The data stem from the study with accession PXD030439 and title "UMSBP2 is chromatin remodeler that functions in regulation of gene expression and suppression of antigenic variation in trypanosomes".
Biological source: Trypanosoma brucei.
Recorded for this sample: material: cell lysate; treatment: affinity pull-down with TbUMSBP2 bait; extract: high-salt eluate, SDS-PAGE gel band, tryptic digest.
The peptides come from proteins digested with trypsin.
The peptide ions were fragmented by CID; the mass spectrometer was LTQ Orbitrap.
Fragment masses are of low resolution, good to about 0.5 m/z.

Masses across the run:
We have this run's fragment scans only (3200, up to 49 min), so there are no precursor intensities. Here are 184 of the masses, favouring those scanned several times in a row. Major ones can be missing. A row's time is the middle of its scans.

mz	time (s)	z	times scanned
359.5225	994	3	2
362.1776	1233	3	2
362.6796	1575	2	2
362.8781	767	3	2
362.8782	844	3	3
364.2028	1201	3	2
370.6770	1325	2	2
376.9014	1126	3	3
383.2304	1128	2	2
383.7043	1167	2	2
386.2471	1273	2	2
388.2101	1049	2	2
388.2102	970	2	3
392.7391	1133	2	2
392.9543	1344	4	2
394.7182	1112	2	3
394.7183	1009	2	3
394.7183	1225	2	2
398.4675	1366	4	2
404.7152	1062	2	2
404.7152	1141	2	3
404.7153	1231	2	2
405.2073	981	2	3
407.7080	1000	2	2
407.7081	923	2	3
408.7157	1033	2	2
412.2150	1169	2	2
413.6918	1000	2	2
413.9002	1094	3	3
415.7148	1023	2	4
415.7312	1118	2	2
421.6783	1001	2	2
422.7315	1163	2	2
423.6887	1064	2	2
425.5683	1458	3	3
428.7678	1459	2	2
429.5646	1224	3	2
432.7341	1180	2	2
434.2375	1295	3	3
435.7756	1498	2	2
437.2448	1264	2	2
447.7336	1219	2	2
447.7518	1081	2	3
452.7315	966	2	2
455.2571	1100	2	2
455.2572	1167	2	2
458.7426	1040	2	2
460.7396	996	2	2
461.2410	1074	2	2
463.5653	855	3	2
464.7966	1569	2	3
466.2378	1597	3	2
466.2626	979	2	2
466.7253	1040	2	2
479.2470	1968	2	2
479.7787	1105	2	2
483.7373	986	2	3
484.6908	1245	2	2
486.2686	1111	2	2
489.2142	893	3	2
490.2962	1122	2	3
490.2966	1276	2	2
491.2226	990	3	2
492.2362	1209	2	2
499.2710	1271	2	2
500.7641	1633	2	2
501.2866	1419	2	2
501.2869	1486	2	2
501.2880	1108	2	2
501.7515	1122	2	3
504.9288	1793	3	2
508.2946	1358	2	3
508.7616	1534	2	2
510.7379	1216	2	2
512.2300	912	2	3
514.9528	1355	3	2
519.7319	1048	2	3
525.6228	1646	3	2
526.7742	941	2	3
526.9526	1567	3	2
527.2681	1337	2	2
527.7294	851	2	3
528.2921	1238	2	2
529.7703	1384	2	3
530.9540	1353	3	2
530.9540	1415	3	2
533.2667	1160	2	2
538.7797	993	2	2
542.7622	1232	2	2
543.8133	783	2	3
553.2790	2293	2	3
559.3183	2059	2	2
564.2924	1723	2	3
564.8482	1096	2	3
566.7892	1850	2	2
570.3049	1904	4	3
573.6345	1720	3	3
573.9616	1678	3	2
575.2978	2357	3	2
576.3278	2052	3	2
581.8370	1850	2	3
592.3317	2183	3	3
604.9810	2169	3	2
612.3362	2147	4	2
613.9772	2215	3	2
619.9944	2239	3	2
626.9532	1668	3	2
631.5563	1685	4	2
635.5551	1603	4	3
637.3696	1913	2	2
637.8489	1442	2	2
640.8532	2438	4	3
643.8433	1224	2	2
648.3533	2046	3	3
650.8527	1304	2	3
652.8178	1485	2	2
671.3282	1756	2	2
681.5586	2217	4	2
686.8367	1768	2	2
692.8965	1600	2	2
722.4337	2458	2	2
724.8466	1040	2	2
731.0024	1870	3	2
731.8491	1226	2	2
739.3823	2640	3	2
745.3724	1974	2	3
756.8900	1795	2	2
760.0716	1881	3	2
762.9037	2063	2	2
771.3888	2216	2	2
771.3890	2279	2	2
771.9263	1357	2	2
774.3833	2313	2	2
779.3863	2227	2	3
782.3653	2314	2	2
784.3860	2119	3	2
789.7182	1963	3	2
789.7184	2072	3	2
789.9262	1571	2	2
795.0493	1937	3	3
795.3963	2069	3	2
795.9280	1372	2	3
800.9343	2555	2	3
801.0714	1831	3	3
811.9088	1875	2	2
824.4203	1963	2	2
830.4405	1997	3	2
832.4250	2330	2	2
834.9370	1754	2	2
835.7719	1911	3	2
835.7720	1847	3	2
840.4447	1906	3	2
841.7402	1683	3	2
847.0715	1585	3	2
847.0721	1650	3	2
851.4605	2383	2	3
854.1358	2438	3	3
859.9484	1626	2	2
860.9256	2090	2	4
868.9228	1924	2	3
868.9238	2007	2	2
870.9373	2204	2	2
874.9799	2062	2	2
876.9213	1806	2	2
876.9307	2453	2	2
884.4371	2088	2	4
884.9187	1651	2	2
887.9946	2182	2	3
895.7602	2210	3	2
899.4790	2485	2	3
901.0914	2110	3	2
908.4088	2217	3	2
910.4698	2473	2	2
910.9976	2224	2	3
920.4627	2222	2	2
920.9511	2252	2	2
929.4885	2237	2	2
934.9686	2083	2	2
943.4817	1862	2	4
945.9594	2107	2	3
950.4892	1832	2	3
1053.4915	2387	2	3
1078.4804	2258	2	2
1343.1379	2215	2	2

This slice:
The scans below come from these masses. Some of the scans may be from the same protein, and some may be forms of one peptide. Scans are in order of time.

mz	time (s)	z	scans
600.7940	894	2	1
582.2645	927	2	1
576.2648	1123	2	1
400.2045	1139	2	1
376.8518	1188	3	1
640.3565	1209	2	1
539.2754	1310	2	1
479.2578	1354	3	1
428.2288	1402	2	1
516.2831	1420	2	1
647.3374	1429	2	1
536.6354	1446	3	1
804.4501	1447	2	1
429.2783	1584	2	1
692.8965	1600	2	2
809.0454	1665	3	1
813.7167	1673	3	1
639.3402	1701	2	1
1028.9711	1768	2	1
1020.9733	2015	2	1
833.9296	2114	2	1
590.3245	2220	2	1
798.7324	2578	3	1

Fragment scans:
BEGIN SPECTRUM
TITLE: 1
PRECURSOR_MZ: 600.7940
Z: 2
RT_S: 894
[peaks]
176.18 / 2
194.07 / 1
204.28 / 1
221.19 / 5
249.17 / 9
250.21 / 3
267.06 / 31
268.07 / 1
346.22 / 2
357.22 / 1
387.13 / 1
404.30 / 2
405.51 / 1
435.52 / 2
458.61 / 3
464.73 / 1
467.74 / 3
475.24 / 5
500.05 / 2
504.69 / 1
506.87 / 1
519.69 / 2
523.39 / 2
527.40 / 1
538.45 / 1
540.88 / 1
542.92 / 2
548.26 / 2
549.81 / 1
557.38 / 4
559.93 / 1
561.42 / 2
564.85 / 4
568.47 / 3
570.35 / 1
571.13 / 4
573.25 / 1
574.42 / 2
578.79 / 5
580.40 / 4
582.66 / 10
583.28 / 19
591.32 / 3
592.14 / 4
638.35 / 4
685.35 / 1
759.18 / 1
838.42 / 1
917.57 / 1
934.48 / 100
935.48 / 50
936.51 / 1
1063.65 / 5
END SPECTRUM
Putative peptide: HEPAQYAGTAR (confidence 99%)
Protein: Mitochondrial processing peptidase, beta subunit, putative (Tb05.28F8.230, Q57W51)
Peak labels:
475.24 y5
638.35 y6
934.48 y9
467.74 y9++
1063.65 y10
267.06 b2
523.39 y10-H2O++
249.17 b2-H2O
935.48 y9 13C

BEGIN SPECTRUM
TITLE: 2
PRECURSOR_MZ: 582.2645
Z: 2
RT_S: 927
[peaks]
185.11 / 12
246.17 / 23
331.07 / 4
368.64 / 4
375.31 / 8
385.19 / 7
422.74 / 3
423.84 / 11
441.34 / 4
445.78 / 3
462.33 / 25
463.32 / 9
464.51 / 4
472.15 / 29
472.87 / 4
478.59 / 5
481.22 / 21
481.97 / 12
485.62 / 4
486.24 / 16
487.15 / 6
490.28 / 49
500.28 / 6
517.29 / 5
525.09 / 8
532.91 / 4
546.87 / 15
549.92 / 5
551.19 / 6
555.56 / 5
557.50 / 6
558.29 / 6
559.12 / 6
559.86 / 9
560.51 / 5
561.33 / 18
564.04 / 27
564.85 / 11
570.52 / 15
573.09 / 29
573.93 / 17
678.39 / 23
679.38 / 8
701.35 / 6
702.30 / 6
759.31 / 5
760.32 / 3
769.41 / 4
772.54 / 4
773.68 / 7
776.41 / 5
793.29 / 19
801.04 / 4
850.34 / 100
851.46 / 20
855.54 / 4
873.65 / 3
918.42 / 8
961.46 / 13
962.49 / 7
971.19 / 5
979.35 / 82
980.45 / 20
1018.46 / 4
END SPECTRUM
Putative peptide: ALEGDTDSEAR (confidence 99%)
Protein: Elongation factor TU, putative (Tb10.389.0070, Q388R1)
Peak labels:
246.17 y2
375.31 y3
462.33 y4
678.39 y6
793.29 y7
850.34 y8
979.35 y9
490.28 y9++
546.87 y10++
185.11 b2
486.24 b5
702.30 b7
918.42 b9
481.22 y9-H2O++
961.46 y9-H2O or a10
573.09 prec-H2O++
463.32 y4 13C
487.15 b5 13C
679.38 y6 13C
851.46 y8 13C
980.45 y9 13C

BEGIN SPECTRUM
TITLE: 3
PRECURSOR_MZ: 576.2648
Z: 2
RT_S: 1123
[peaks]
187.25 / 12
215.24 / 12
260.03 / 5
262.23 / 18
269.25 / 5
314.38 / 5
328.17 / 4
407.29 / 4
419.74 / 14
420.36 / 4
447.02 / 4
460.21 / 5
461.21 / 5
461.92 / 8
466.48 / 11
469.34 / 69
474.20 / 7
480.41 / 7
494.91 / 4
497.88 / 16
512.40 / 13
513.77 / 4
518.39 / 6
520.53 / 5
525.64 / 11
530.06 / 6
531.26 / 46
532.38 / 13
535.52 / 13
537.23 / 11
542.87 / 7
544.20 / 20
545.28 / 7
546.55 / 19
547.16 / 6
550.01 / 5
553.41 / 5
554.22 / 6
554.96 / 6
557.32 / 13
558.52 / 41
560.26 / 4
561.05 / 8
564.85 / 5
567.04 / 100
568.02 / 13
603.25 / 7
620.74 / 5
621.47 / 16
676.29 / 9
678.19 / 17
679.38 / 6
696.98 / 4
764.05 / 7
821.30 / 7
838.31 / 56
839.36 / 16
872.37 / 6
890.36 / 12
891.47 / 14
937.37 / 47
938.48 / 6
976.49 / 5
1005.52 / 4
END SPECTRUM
Putative peptide: TLVC[+57.0215]M[+15.9949]PGDSR (confidence 99%)
Protein: Elongation factor TU, putative (Tb10.389.0070, Q388R1)
Peak labels:
262.23 y2
531.26 y5
678.19 y6
838.31 y7
419.74 y7++
937.37 y8
469.34 y8++
215.24 b2
474.20 b4
890.36 b8
821.30 y7-NH3
603.25 b5-H2O
872.37 b8-H2O
187.25 a2
567.04 prec-H2O++
532.38 y5 13C
679.38 y6 13C
839.36 y7 13C
938.48 y8 13C

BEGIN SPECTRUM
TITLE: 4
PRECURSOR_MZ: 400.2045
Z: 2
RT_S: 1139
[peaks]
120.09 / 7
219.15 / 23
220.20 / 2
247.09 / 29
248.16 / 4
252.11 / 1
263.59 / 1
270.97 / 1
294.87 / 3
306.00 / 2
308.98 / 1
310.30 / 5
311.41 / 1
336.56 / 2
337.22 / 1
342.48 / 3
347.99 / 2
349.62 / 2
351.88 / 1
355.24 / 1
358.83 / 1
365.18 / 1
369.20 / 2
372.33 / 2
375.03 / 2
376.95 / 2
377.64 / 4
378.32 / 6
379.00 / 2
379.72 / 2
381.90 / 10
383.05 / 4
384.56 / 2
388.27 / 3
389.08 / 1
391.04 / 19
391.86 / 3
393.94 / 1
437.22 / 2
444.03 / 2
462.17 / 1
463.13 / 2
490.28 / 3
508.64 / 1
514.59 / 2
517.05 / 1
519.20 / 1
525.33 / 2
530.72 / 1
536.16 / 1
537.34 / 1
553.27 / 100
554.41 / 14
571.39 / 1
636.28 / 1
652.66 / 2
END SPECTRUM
Putative peptide: FVGGEYK (confidence 90%)
Protein: Mitochondrial processing peptidase, beta subunit, putative (Tb05.28F8.230, Q57W51)
Peak labels:
310.30 y2
553.27 y5
247.09 b2
490.28 b5
219.15 a2
391.04 prec-H2O++
554.41 y5 13C

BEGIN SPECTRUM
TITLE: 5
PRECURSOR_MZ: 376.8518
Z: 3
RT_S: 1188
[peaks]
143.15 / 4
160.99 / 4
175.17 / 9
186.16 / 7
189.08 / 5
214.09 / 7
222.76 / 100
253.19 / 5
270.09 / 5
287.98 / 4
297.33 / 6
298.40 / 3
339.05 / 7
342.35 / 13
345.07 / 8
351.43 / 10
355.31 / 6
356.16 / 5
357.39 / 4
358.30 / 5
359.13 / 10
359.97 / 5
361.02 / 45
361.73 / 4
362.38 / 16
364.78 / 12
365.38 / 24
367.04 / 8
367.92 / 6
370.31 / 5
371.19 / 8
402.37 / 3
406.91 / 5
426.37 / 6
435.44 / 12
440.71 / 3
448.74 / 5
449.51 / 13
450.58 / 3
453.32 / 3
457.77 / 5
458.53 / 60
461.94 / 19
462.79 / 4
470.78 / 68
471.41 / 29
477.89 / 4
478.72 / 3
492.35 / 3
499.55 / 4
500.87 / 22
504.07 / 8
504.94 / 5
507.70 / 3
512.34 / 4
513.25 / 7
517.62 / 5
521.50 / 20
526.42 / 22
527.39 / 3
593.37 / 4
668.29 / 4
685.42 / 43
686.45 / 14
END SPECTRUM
Putative peptide: no confident match

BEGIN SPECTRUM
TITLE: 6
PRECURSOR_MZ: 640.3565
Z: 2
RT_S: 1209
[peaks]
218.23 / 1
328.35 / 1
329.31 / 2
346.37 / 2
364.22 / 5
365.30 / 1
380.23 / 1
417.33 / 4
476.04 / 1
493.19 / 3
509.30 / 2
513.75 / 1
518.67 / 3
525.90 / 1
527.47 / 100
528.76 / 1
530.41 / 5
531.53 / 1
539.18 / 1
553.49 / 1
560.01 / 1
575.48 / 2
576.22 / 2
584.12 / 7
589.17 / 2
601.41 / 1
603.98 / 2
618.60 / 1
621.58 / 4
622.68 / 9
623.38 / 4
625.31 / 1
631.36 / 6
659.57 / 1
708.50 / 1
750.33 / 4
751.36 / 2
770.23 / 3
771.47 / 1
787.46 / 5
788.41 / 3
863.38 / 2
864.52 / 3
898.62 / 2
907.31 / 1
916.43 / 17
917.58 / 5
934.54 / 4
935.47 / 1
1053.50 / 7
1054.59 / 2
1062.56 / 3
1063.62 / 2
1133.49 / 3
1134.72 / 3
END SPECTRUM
Putative peptide: ILHEQELAQAK (confidence 99%)
Protein: Mitochondrial processing peptidase, beta subunit, putative (Tb05.28F8.230, Q57W51)
Peak labels:
417.33 y4
530.41 y5
787.46 y7
916.43 y8
1053.50 y9
527.47 y9++
364.22 b3
493.19 b4
750.33 b6
934.54 b8
1062.56 b9
1133.49 b10
631.36 prec-H2O++
365.30 b3 13C
531.53 y5 13C
751.36 b6 13C
788.41 y7 13C
935.47 b8 13C
1054.59 y9 13C
1063.62 b9 13C

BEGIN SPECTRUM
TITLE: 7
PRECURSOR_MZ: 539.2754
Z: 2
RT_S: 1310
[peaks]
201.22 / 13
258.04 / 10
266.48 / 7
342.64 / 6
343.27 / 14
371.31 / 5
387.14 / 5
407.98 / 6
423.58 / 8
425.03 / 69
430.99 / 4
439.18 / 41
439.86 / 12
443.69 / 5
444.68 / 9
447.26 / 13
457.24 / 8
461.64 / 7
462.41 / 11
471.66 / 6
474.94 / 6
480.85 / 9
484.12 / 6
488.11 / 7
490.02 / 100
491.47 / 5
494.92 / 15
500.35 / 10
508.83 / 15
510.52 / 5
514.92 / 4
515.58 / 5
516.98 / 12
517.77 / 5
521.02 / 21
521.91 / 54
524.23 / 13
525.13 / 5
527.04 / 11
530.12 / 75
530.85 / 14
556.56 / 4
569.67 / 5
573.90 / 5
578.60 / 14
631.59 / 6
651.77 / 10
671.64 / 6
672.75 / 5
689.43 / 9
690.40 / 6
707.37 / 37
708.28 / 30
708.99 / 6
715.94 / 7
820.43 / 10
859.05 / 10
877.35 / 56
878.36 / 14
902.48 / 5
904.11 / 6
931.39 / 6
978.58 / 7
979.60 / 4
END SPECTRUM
Putative peptide: VTGIEMYHK (confidence 99%)
Protein: Elongation factor TU, putative (Tb10.389.0070, Q388R1)
Peak labels:
447.26 y3
707.37 y5
820.43 y6
877.35 y7
439.18 y7++
978.58 y8
490.02 y8++
201.22 b2
258.04 b3
371.31 b4
500.35 b5
931.39 b8
689.43 y5-H2O
480.85 y8-H2O++
343.27 a4
530.12 prec-H2O++
878.36 y7 13C
979.60 y8 13C

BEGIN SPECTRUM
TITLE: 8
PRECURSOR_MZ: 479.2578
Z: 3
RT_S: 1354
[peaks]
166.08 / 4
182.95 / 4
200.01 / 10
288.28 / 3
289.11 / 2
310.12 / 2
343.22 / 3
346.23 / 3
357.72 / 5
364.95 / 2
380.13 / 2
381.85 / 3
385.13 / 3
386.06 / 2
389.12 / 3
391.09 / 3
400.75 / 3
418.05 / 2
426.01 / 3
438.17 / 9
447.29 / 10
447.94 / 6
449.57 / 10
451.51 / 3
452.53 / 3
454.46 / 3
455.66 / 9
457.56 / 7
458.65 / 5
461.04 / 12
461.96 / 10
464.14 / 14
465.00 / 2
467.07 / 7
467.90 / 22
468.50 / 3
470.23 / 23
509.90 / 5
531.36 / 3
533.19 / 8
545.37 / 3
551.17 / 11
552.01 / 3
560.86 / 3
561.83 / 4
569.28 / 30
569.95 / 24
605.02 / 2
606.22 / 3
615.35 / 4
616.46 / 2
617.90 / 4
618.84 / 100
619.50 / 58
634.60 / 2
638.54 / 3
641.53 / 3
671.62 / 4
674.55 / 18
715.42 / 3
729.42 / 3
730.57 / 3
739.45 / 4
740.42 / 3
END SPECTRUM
Putative peptide: AQVYVLTKDEGGR (confidence 99%)
Protein: Elongation factor TU, putative (Tb10.389.0070, Q388R1)
Peak labels:
418.05 y4
533.19 y5
438.17 y8++
569.28 y10++
618.84 y11++
455.66 y12+++
200.01 b2

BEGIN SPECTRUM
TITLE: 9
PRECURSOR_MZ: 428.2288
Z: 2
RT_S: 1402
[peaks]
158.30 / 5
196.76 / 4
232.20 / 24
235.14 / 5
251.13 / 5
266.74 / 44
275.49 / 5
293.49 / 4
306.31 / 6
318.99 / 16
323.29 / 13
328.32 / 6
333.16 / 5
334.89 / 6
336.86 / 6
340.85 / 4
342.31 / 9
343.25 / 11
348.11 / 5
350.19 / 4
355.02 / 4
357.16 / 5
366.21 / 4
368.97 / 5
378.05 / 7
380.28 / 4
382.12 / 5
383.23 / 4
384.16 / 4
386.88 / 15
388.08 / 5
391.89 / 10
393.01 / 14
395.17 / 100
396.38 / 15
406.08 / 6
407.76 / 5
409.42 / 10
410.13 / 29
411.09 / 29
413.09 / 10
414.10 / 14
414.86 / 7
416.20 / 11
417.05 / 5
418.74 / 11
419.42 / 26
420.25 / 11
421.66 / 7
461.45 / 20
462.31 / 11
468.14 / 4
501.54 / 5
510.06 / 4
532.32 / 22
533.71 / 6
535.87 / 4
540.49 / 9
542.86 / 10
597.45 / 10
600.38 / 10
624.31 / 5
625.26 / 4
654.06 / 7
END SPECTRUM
Putative peptide: [-17.0265]-QVLHYGR (confidence 95%)
Protein: Mitochondrial processing peptidase, beta subunit, putative (Tb05.28F8.230, Q57W51)
Peak labels:
232.20 y2
395.17 y3
532.32 y4
266.74 y4++
323.29 y5++
461.45 b4
624.31 b5
306.31 b3-H2O
419.42 prec-H2O++

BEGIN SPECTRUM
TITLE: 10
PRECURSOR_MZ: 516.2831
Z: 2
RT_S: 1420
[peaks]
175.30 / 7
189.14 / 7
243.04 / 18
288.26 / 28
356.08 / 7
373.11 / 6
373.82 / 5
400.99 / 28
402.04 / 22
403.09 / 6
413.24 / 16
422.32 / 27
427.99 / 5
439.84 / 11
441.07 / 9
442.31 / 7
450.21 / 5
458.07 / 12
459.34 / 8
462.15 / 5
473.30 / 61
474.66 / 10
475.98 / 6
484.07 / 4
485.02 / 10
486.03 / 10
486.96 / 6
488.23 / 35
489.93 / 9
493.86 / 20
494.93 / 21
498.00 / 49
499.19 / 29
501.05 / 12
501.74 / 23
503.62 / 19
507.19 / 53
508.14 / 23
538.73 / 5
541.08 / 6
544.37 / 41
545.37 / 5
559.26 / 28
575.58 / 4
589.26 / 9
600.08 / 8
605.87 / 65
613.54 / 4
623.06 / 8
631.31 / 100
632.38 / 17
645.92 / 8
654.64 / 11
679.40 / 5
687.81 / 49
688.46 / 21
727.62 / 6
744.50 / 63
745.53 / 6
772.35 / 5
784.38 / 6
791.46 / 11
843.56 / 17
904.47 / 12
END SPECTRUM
Putative peptide: GMVLSAPGATK (confidence 99%)
Protein: Elongation factor TU, putative (Tb10.389.0070, Q388R1)
Peak labels:
473.30 y5
544.37 y6
631.31 y7
744.50 y8
843.56 y9
422.32 y9++
189.14 b2
288.26 b3
488.23 b5
559.26 b6
784.38 b9
507.19 prec-H2O++
545.37 y6 13C
632.38 y7 13C
745.53 y8 13C

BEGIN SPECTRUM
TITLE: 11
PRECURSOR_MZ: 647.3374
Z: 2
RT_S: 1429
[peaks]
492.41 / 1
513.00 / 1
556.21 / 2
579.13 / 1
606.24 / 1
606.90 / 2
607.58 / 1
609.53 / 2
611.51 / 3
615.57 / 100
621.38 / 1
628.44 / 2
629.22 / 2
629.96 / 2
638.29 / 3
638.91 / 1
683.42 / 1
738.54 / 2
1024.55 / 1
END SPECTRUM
Putative peptide: RIPLEEM[+15.9949]YAR (confidence 90%)
Protein: Mitochondrial processing peptidase, beta subunit, putative (Tb05.28F8.230, Q57W51)
Peak labels:
609.53 b5
638.29 prec-H2O++

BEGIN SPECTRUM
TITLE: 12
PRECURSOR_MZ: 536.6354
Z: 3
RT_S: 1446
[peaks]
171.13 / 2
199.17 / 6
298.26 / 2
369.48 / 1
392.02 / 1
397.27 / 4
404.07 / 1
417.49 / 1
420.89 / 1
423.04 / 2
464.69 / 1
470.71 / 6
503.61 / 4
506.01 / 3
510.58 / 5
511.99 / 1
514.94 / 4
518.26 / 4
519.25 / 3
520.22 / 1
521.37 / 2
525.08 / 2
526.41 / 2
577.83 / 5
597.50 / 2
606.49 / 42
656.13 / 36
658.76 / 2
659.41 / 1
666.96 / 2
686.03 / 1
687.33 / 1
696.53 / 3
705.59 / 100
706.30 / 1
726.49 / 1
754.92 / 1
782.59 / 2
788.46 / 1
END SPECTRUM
Putative peptide: VVVVGSGAVNHTALER (confidence 99%)
Protein: Mitochondrial processing peptidase, beta subunit, putative (Tb05.28F8.230, Q57W51)
Peak labels:
506.01 y9++
577.83 y11++
606.49 y12++
656.13 y13++
705.59 y14++
199.17 b2
298.26 b3
397.27 b4
510.58 b11++
696.53 y14-H2O++

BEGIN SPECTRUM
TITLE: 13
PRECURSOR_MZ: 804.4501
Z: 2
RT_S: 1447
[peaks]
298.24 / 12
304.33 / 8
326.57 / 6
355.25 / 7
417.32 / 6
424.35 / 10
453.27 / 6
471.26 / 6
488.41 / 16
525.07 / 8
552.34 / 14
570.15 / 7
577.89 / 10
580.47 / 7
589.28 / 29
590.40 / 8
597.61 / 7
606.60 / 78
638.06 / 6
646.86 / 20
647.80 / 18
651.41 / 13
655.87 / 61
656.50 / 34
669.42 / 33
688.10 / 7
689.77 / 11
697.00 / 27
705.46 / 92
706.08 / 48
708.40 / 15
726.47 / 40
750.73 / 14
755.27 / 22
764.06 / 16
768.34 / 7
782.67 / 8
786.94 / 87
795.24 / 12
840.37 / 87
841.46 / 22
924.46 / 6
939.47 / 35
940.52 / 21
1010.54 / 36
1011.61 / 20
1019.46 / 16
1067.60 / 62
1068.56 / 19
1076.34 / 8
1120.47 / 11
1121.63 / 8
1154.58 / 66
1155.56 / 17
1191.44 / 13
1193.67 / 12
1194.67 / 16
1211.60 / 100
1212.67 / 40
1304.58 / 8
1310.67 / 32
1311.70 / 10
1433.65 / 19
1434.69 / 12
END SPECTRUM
Same neutral mass as scan 12, in a different charge state and at about the same time. The peaks in common include scan 12's b3, y11++, y12++, y13++ and y14++.
Putative peptide: VVVVGSGAVNHTALER (confidence 99%)
Protein: Mitochondrial processing peptidase, beta subunit, putative (Tb05.28F8.230, Q57W51)
Peak labels:
304.33 y2
417.32 y3
488.41 y4
589.28 y5
726.47 y6
840.37 y7
939.47 y8
1010.54 y9
1067.60 y10
1154.58 y11
577.89 y11++
1211.60 y12
606.60 y12++
1310.67 y13
655.87 y13++
705.46 y14++
298.24 b3
669.42 b8
768.34 b9
1019.46 b11
1120.47 b12
1304.58 b14
1433.65 b15
471.26 y4-NH3
708.40 y6-H2O
1193.67 y12-H2O
1194.67 y12-NH3
646.86 y13-H2O++
580.47 b7-H2O
651.41 b8-H2O
795.24 prec-H2O++
590.40 y5 13C
841.46 y7 13C
940.52 y8 13C
1011.61 y9 13C
1068.56 y10 13C
1121.63 b12 13C
1155.56 y11 13C
1212.67 y12 13C
1311.70 y13 13C
1434.69 b15 13C

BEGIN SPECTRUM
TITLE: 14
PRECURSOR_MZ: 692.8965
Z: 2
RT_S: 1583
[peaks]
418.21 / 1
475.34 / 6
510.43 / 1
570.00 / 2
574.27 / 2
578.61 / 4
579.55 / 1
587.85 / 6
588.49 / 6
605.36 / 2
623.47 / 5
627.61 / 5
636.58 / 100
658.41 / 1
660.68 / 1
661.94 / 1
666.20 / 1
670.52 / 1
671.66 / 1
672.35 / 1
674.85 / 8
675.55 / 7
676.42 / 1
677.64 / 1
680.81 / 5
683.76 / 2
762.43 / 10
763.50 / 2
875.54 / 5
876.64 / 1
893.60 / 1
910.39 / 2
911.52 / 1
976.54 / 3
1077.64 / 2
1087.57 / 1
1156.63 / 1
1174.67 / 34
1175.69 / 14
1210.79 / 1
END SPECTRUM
Putative peptide: IPPTTLSTVGSGVR (confidence 99%)
Protein: Mitochondrial processing peptidase, beta subunit, putative (Tb05.28F8.230, Q57W51)
Peak labels:
475.34 y5
574.27 y6
675.55 y7
762.43 y8
875.54 y9
976.54 y10
1174.67 y12
587.85 y12++
636.58 y13++
623.47 b6
627.61 y13-H2O++
676.42 y7 13C
763.50 y8 13C
876.64 y9 13C
1175.69 y12 13C

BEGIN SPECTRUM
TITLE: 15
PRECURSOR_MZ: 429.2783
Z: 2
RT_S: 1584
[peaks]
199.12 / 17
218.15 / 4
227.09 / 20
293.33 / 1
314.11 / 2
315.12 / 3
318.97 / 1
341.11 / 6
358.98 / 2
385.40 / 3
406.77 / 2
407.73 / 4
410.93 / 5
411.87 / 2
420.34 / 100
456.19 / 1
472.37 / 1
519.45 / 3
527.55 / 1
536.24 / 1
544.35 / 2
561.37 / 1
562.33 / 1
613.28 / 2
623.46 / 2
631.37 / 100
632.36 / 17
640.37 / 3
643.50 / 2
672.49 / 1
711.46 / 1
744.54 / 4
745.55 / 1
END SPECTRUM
Putative peptide: LLSNVLAK (confidence 99%)
Protein: Mitochondrial processing peptidase, beta subunit, putative (Tb05.28F8.230, Q57W51)
Peak labels:
218.15 y2
631.37 y6
744.54 y7
227.09 b2
640.37 b6
623.46 b6-NH3
199.12 a2
420.34 prec-H2O++
632.36 y6 13C
745.55 y7 13C

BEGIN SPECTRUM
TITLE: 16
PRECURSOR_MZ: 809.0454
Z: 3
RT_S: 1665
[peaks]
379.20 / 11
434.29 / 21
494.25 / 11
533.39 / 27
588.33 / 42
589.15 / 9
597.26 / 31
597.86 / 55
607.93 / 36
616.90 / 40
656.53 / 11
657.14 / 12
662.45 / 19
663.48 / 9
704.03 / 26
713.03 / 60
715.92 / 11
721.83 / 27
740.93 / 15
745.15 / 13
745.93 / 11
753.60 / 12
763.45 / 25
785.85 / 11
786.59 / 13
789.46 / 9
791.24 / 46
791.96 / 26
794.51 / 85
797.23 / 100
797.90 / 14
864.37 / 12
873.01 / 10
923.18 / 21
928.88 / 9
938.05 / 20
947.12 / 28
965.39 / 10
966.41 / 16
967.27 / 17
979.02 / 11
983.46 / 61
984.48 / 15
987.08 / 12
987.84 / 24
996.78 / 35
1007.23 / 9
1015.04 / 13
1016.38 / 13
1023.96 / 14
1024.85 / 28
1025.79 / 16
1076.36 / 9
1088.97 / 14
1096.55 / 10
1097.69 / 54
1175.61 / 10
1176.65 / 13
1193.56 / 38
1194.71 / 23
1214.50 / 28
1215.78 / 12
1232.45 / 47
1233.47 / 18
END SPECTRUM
Putative peptide: C[+57.0215]AFDSTTHGPGTPLYGTEVGTTR (confidence 99%)
Protein: Mitochondrial processing peptidase, beta subunit, putative (Tb05.28F8.230, Q57W51)
Peak labels:
434.29 y4
533.39 y5
662.45 y6
763.45 y7
983.46 y9
1096.55 y10
1193.56 y11
597.26 y11++
753.60 y15++
923.18 y18++
1023.96 y20++
1097.69 y21++
379.20 b3
494.25 b4
1232.45 b12
616.90 b12++
721.83 b14++
947.12 b18++
996.78 b19++
1024.85 b20++
965.39 y9-H2O
607.93 b12-H2O++
656.53 b13-H2O++
713.03 b14-H2O++
794.51 b15-H2O++
938.05 b18-H2O++
966.41 y19++ or y9-NH3
663.48 y6 13C
984.48 y9 13C
1194.71 y11 13C
1233.47 b12 13C

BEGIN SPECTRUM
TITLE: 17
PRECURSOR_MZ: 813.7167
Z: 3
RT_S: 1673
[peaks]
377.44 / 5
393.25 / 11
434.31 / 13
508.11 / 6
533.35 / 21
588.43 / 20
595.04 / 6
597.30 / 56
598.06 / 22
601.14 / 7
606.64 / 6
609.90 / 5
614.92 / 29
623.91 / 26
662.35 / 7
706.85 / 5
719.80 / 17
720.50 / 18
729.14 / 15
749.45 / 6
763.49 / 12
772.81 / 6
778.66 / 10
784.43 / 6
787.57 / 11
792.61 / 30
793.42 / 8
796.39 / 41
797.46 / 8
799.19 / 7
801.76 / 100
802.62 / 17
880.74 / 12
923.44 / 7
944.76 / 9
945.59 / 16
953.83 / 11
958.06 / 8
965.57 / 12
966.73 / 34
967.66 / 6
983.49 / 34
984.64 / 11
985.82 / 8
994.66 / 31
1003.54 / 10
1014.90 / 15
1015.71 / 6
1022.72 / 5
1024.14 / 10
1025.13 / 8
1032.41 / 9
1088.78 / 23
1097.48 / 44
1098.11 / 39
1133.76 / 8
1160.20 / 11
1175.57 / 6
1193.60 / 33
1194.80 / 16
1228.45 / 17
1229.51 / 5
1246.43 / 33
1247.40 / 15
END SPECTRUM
Compared with scan 16, this peptide measures about 14.01 Da heavier. Shared peaks include that scan's y6, y7, y9, y11, y11++, y18++, y20++ and y21++. Shifted by that mass, divided by the ion's charge: scan 16's b3 to 393.25, b4 to 508.11, b12 to 1246.43, b12++ to 623.91, b14++ to 729.14.
Putative peptide: C[+71.0371]AFDSTTHGPGTPLYGTEVGTTR (confidence 75%)
Protein: Mitochondrial processing peptidase, beta subunit, putative (Tb05.28F8.230, Q57W51), if the peptide is right
Peak labels:
434.31 y4
533.35 y5
662.35 y6
763.49 y7
983.49 y9
1193.60 y11
597.30 y11++
923.44 y18++
966.73 y19++
1024.14 y20++
1097.48 y21++
393.25 b3
508.11 b4
1246.43 b12
623.91 b12++
729.14 b14++
953.83 b18++
1003.54 b19++
1032.41 b20++
965.57 y9-H2O
1175.57 y11-H2O
588.43 y11-H2O++
614.92 b12-H2O++
719.80 b14-H2O++
994.66 b19-H2O++
984.64 y9 13C
1194.80 y11 13C
1247.40 b12 13C

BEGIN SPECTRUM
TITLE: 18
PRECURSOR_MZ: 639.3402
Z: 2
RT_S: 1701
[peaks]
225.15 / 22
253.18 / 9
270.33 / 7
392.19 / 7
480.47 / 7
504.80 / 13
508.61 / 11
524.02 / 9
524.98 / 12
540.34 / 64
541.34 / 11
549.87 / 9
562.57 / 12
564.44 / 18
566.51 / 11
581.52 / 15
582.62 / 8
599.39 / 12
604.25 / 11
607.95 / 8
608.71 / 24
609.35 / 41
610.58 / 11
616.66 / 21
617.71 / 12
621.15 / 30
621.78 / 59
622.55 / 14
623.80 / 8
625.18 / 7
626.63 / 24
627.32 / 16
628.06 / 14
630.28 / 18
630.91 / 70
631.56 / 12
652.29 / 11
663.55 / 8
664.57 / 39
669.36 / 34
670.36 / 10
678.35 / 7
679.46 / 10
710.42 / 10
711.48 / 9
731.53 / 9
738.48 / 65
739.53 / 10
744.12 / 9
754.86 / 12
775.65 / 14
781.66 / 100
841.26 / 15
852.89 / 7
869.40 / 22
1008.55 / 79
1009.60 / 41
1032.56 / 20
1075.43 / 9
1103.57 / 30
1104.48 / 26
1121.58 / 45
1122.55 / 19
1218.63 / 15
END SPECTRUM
Putative peptide: RIPLEEMYAR (confidence 99%)
Protein: Mitochondrial processing peptidase, beta subunit, putative (Tb05.28F8.230, Q57W51)
Peak labels:
540.34 y4
669.36 y5
1008.55 y8
504.80 y8++
1121.58 y9
270.33 b2
480.47 b4
609.35 b5
738.48 b6
869.40 b7
1032.56 b8
1103.57 b9
392.19 y3-NH3
652.29 y5-NH3
253.18 b2-NH3
710.42 a6
630.28 prec-H2O++
541.34 y4 13C
670.36 y5 13C
739.53 b6 13C
1009.60 y8 13C
1104.48 b9 13C
1122.55 y9 13C

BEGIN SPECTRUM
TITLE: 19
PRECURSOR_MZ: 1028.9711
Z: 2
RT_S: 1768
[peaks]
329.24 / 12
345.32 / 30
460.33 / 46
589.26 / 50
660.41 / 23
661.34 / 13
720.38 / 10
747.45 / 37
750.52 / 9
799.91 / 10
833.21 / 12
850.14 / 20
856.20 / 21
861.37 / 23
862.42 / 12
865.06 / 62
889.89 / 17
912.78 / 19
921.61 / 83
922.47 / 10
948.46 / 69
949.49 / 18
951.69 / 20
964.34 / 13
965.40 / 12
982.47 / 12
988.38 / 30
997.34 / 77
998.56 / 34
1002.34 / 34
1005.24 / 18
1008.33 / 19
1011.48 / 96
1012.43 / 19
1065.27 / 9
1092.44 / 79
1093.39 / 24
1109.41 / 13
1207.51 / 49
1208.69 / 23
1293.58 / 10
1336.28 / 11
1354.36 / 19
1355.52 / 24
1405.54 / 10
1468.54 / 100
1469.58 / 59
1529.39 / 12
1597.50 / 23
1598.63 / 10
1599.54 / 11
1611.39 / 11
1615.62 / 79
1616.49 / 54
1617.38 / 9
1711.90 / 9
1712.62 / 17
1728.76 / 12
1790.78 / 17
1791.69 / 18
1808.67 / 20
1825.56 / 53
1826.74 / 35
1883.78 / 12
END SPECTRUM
Putative peptide: SQLLFNM[+15.9949]DGSSNSAEDIGR (confidence 99%)
Protein: Mitochondrial processing peptidase, beta subunit, putative (Tb05.28F8.230, Q57W51)
Peak labels:
345.32 y3
460.33 y4
660.41 y6
747.45 y7
861.37 y8
948.46 y9
1092.44 y11
1207.51 y12
1354.36 y13
1468.54 y14
1615.62 y15
1728.76 y16
865.06 y16++
921.61 y17++
329.24 b3
850.14 b7
1109.41 b10
1597.50 b15
1712.62 b16
1825.56 b17
833.21 b7-NH3
1293.58 b12-NH3
1808.67 b17-NH3
589.26 y5 or b5
862.42 y8 13C
949.49 y9 13C
1093.39 y11 13C
1208.69 y12 13C
1469.58 y14 13C
1598.63 b15 13C
1616.49 y15 13C
1826.74 b17 13C

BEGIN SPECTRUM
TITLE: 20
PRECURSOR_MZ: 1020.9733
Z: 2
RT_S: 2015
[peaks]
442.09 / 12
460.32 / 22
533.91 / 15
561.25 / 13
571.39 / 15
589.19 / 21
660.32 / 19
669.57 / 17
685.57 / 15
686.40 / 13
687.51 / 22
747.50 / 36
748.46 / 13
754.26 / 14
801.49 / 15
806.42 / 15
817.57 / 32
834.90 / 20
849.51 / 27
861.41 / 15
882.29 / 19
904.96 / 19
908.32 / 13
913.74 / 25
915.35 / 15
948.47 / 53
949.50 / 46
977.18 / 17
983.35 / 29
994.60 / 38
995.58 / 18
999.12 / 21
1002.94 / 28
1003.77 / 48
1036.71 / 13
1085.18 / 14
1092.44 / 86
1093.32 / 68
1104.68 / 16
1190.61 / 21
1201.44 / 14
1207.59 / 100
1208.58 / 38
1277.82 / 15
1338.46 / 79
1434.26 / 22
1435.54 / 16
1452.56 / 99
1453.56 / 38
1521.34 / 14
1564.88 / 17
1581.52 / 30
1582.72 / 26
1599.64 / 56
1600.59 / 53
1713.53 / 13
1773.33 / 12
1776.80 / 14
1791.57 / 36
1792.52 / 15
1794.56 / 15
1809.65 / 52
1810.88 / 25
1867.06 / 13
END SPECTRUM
Against scan 19, the neutral mass is about 16.00 Da lighter. Shared peaks include that scan's y4, y6, y7, y8, y9, y11 and y12. Shifted by that mass: scan 19's b17 to 1809.65, y13 to 1338.46, y14 to 1452.56, y15 to 1599.64.
Putative peptide: SQLLFNMDGSSNSAEDIGR (confidence 99%)
Protein: Mitochondrial processing peptidase, beta subunit, putative (Tb05.28F8.230, Q57W51)
Peak labels:
460.32 y4
660.32 y6
747.50 y7
861.41 y8
948.47 y9
1092.44 y11
1207.59 y12
1338.46 y13
1452.56 y14
1599.64 y15
442.09 b4
1809.65 b17
561.25 a5
806.42 a7
571.39 b5-H2O or y5-H2O
589.19 y5 or b5
1435.54 b14-NH3 or y14-NH3
1581.52 b15 or y15-H2O
748.46 y7 13C
1093.32 y11 13C
1208.58 y12 13C
1453.56 y14 13C
1600.59 y15 13C

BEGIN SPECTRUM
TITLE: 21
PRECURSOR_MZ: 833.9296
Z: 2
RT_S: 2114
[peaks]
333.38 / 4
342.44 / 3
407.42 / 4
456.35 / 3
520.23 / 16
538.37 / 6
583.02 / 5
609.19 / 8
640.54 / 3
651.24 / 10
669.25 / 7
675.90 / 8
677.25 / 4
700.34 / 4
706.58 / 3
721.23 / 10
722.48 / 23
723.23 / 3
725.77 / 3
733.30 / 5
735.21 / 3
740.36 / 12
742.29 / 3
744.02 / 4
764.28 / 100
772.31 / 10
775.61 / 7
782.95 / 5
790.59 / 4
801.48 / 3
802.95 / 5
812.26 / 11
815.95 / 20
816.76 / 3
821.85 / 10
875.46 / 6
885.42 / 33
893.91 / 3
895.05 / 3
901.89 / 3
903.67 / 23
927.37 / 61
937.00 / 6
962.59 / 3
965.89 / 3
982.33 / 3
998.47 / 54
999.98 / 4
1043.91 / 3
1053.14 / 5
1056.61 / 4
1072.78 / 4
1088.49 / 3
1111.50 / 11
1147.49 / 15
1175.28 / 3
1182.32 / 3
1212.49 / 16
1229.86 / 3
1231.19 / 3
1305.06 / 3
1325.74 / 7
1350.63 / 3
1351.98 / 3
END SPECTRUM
Putative peptide: ELVLTLAYPM[+15.9949]PM[+15.9949]EK (confidence 99%)
Protein: Elongation factor TU, putative (Tb10.389.0070, Q388R1)
Peak labels:
520.23 y4
764.28 y6
927.37 y7
998.47 y8
1111.50 y9
1212.49 y10
1325.74 y11
669.25 b6
740.36 b7
903.67 b8
1147.49 b10
538.37 b5-H2O
651.24 b6-H2O
722.48 b7-H2O
885.42 b8-H2O
875.46 a8

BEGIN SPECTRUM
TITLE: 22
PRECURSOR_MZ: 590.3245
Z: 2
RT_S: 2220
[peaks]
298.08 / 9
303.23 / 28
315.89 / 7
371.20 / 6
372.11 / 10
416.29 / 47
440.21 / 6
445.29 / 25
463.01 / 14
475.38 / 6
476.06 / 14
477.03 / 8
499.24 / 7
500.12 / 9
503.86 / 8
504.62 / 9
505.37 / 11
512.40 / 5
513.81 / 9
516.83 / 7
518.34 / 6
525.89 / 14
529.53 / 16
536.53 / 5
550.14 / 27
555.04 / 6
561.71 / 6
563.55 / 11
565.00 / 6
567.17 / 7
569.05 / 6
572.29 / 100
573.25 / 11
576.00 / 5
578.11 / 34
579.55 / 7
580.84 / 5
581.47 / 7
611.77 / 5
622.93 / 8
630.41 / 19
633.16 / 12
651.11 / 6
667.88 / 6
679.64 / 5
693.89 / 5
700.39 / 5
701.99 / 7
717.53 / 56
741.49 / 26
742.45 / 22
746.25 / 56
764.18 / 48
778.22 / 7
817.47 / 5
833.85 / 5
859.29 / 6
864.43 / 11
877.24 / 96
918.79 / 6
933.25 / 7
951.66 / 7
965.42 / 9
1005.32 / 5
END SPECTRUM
Putative peptide: [+42.0106]-SVSFSTLIQR (confidence 99%)
Protein: Mitochondrial processing peptidase, beta subunit, putative (Tb05.28F8.230, Q57W51)
Peak labels:
303.23 y2
416.29 y3
529.53 y4
630.41 y5
717.53 y6
864.43 y7
525.89 y9++
463.01 b4
550.14 b5
764.18 b7
877.24 b8
700.39 y6-NH3
298.08 b3-H2O
445.29 b4-H2O
633.16 b6-H2O
746.25 b7-H2O
859.29 b8-H2O

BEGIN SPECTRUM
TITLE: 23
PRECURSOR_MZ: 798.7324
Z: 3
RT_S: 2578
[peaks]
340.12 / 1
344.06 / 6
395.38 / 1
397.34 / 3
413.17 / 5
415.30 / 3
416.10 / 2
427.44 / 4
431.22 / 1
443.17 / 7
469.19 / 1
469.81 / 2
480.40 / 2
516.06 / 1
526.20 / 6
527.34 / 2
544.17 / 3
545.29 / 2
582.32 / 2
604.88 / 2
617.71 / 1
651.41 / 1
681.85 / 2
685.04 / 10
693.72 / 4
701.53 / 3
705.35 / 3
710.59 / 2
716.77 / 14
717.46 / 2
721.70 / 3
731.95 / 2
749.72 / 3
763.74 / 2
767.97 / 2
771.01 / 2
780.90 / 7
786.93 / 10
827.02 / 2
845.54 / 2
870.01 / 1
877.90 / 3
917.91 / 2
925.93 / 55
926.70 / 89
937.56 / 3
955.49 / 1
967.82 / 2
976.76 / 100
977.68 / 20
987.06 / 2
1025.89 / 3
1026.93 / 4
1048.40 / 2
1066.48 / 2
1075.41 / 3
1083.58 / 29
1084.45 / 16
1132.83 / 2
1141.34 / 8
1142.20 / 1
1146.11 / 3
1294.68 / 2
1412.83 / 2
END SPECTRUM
Putative peptide: IDDVTPTNVQEVLQHYFYGR (confidence 99%)
Protein: Mitochondrial processing peptidase, beta subunit, putative (Tb05.28F8.230, Q57W51)
Peak labels:
705.35 y5
925.93 y15++
976.76 y16++
1025.89 y17++
1141.34 y19++
344.06 b3
443.17 b4
544.17 b5
716.77 y18-H2O+++
526.20 b5-H2O
937.56 b9-H2O
767.97 b14-H2O++
415.30 a4
527.34 b5-H2O 13C

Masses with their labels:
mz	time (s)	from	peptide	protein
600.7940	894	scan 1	HEPAQYAGTAR	Tb05.28F8.230
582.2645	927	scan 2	ALEGDTDSEAR	Elongation factor TU, putative (Q388R1)
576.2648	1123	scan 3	TLVC[+57.0215]M[+15.9949]PGDSR	Elongation factor TU, putative (Q388R1)
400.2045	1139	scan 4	FVGGEYK	Tb05.28F8.230
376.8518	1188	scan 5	unknown	-
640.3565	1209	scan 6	ILHEQELAQAK	Tb05.28F8.230
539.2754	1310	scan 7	VTGIEMYHK	Elongation factor TU, putative (Q388R1)
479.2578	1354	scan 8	AQVYVLTKDEGGR	Elongation factor TU, putative (Q388R1)
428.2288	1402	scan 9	[-17.0265]-QVLHYGR	Tb05.28F8.230
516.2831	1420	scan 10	GMVLSAPGATK	Elongation factor TU, putative (Q388R1)
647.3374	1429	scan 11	RIPLEEM[+15.9949]YAR	Tb05.28F8.230
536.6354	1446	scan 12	VVVVGSGAVNHTALER	Tb05.28F8.230
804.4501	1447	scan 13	VVVVGSGAVNHTALER	Tb05.28F8.230
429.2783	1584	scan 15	LLSNVLAK	Tb05.28F8.230
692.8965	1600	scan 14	IPPTTLSTVGSGVR	Tb05.28F8.230
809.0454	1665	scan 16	C[+57.0215]AFDSTTHGPGTPLYGTEVGTTR	Tb05.28F8.230
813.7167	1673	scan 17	C[+71.0371]AFDSTTHGPGTPLYGTEVGTTR (uncertain)	Tb05.28F8.230, if the peptide is right
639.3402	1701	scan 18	RIPLEEMYAR	Tb05.28F8.230
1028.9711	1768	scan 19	SQLLFNM[+15.9949]DGSSNSAEDIGR	Tb05.28F8.230
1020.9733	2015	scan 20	SQLLFNMDGSSNSAEDIGR	Tb05.28F8.230
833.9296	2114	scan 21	ELVLTLAYPM[+15.9949]PM[+15.9949]EK	Elongation factor TU, putative (Q388R1)
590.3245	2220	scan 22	[+42.0106]-SVSFSTLIQR	Tb05.28F8.230
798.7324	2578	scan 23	IDDVTPTNVQEVLQHYFYGR	Tb05.28F8.230

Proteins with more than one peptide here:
- Scans 1, 4, 6, 9, 11, 12, 13, 14, 15, 16, 18, 19, 20, 22 and 23: 12 peptides of Mitochondrial processing peptidase, beta subunit, putative (Tb05.28F8.230, Q57W51). These scans cover residues 2-11, 23-44, 68-78, 177-199, 218-233, 257-263, 391-401 and 406-461 of its 489 residues. Scan 17 may belong here too.
- Scans 2, 3, 7, 8, 10 and 21: 6 peptides of Elongation factor TU, putative (Tb10.389.0070, Q388R1). These scans cover residues 191-201, 272-280, 312-322, 329-341 and 400-423 of its 470 residues.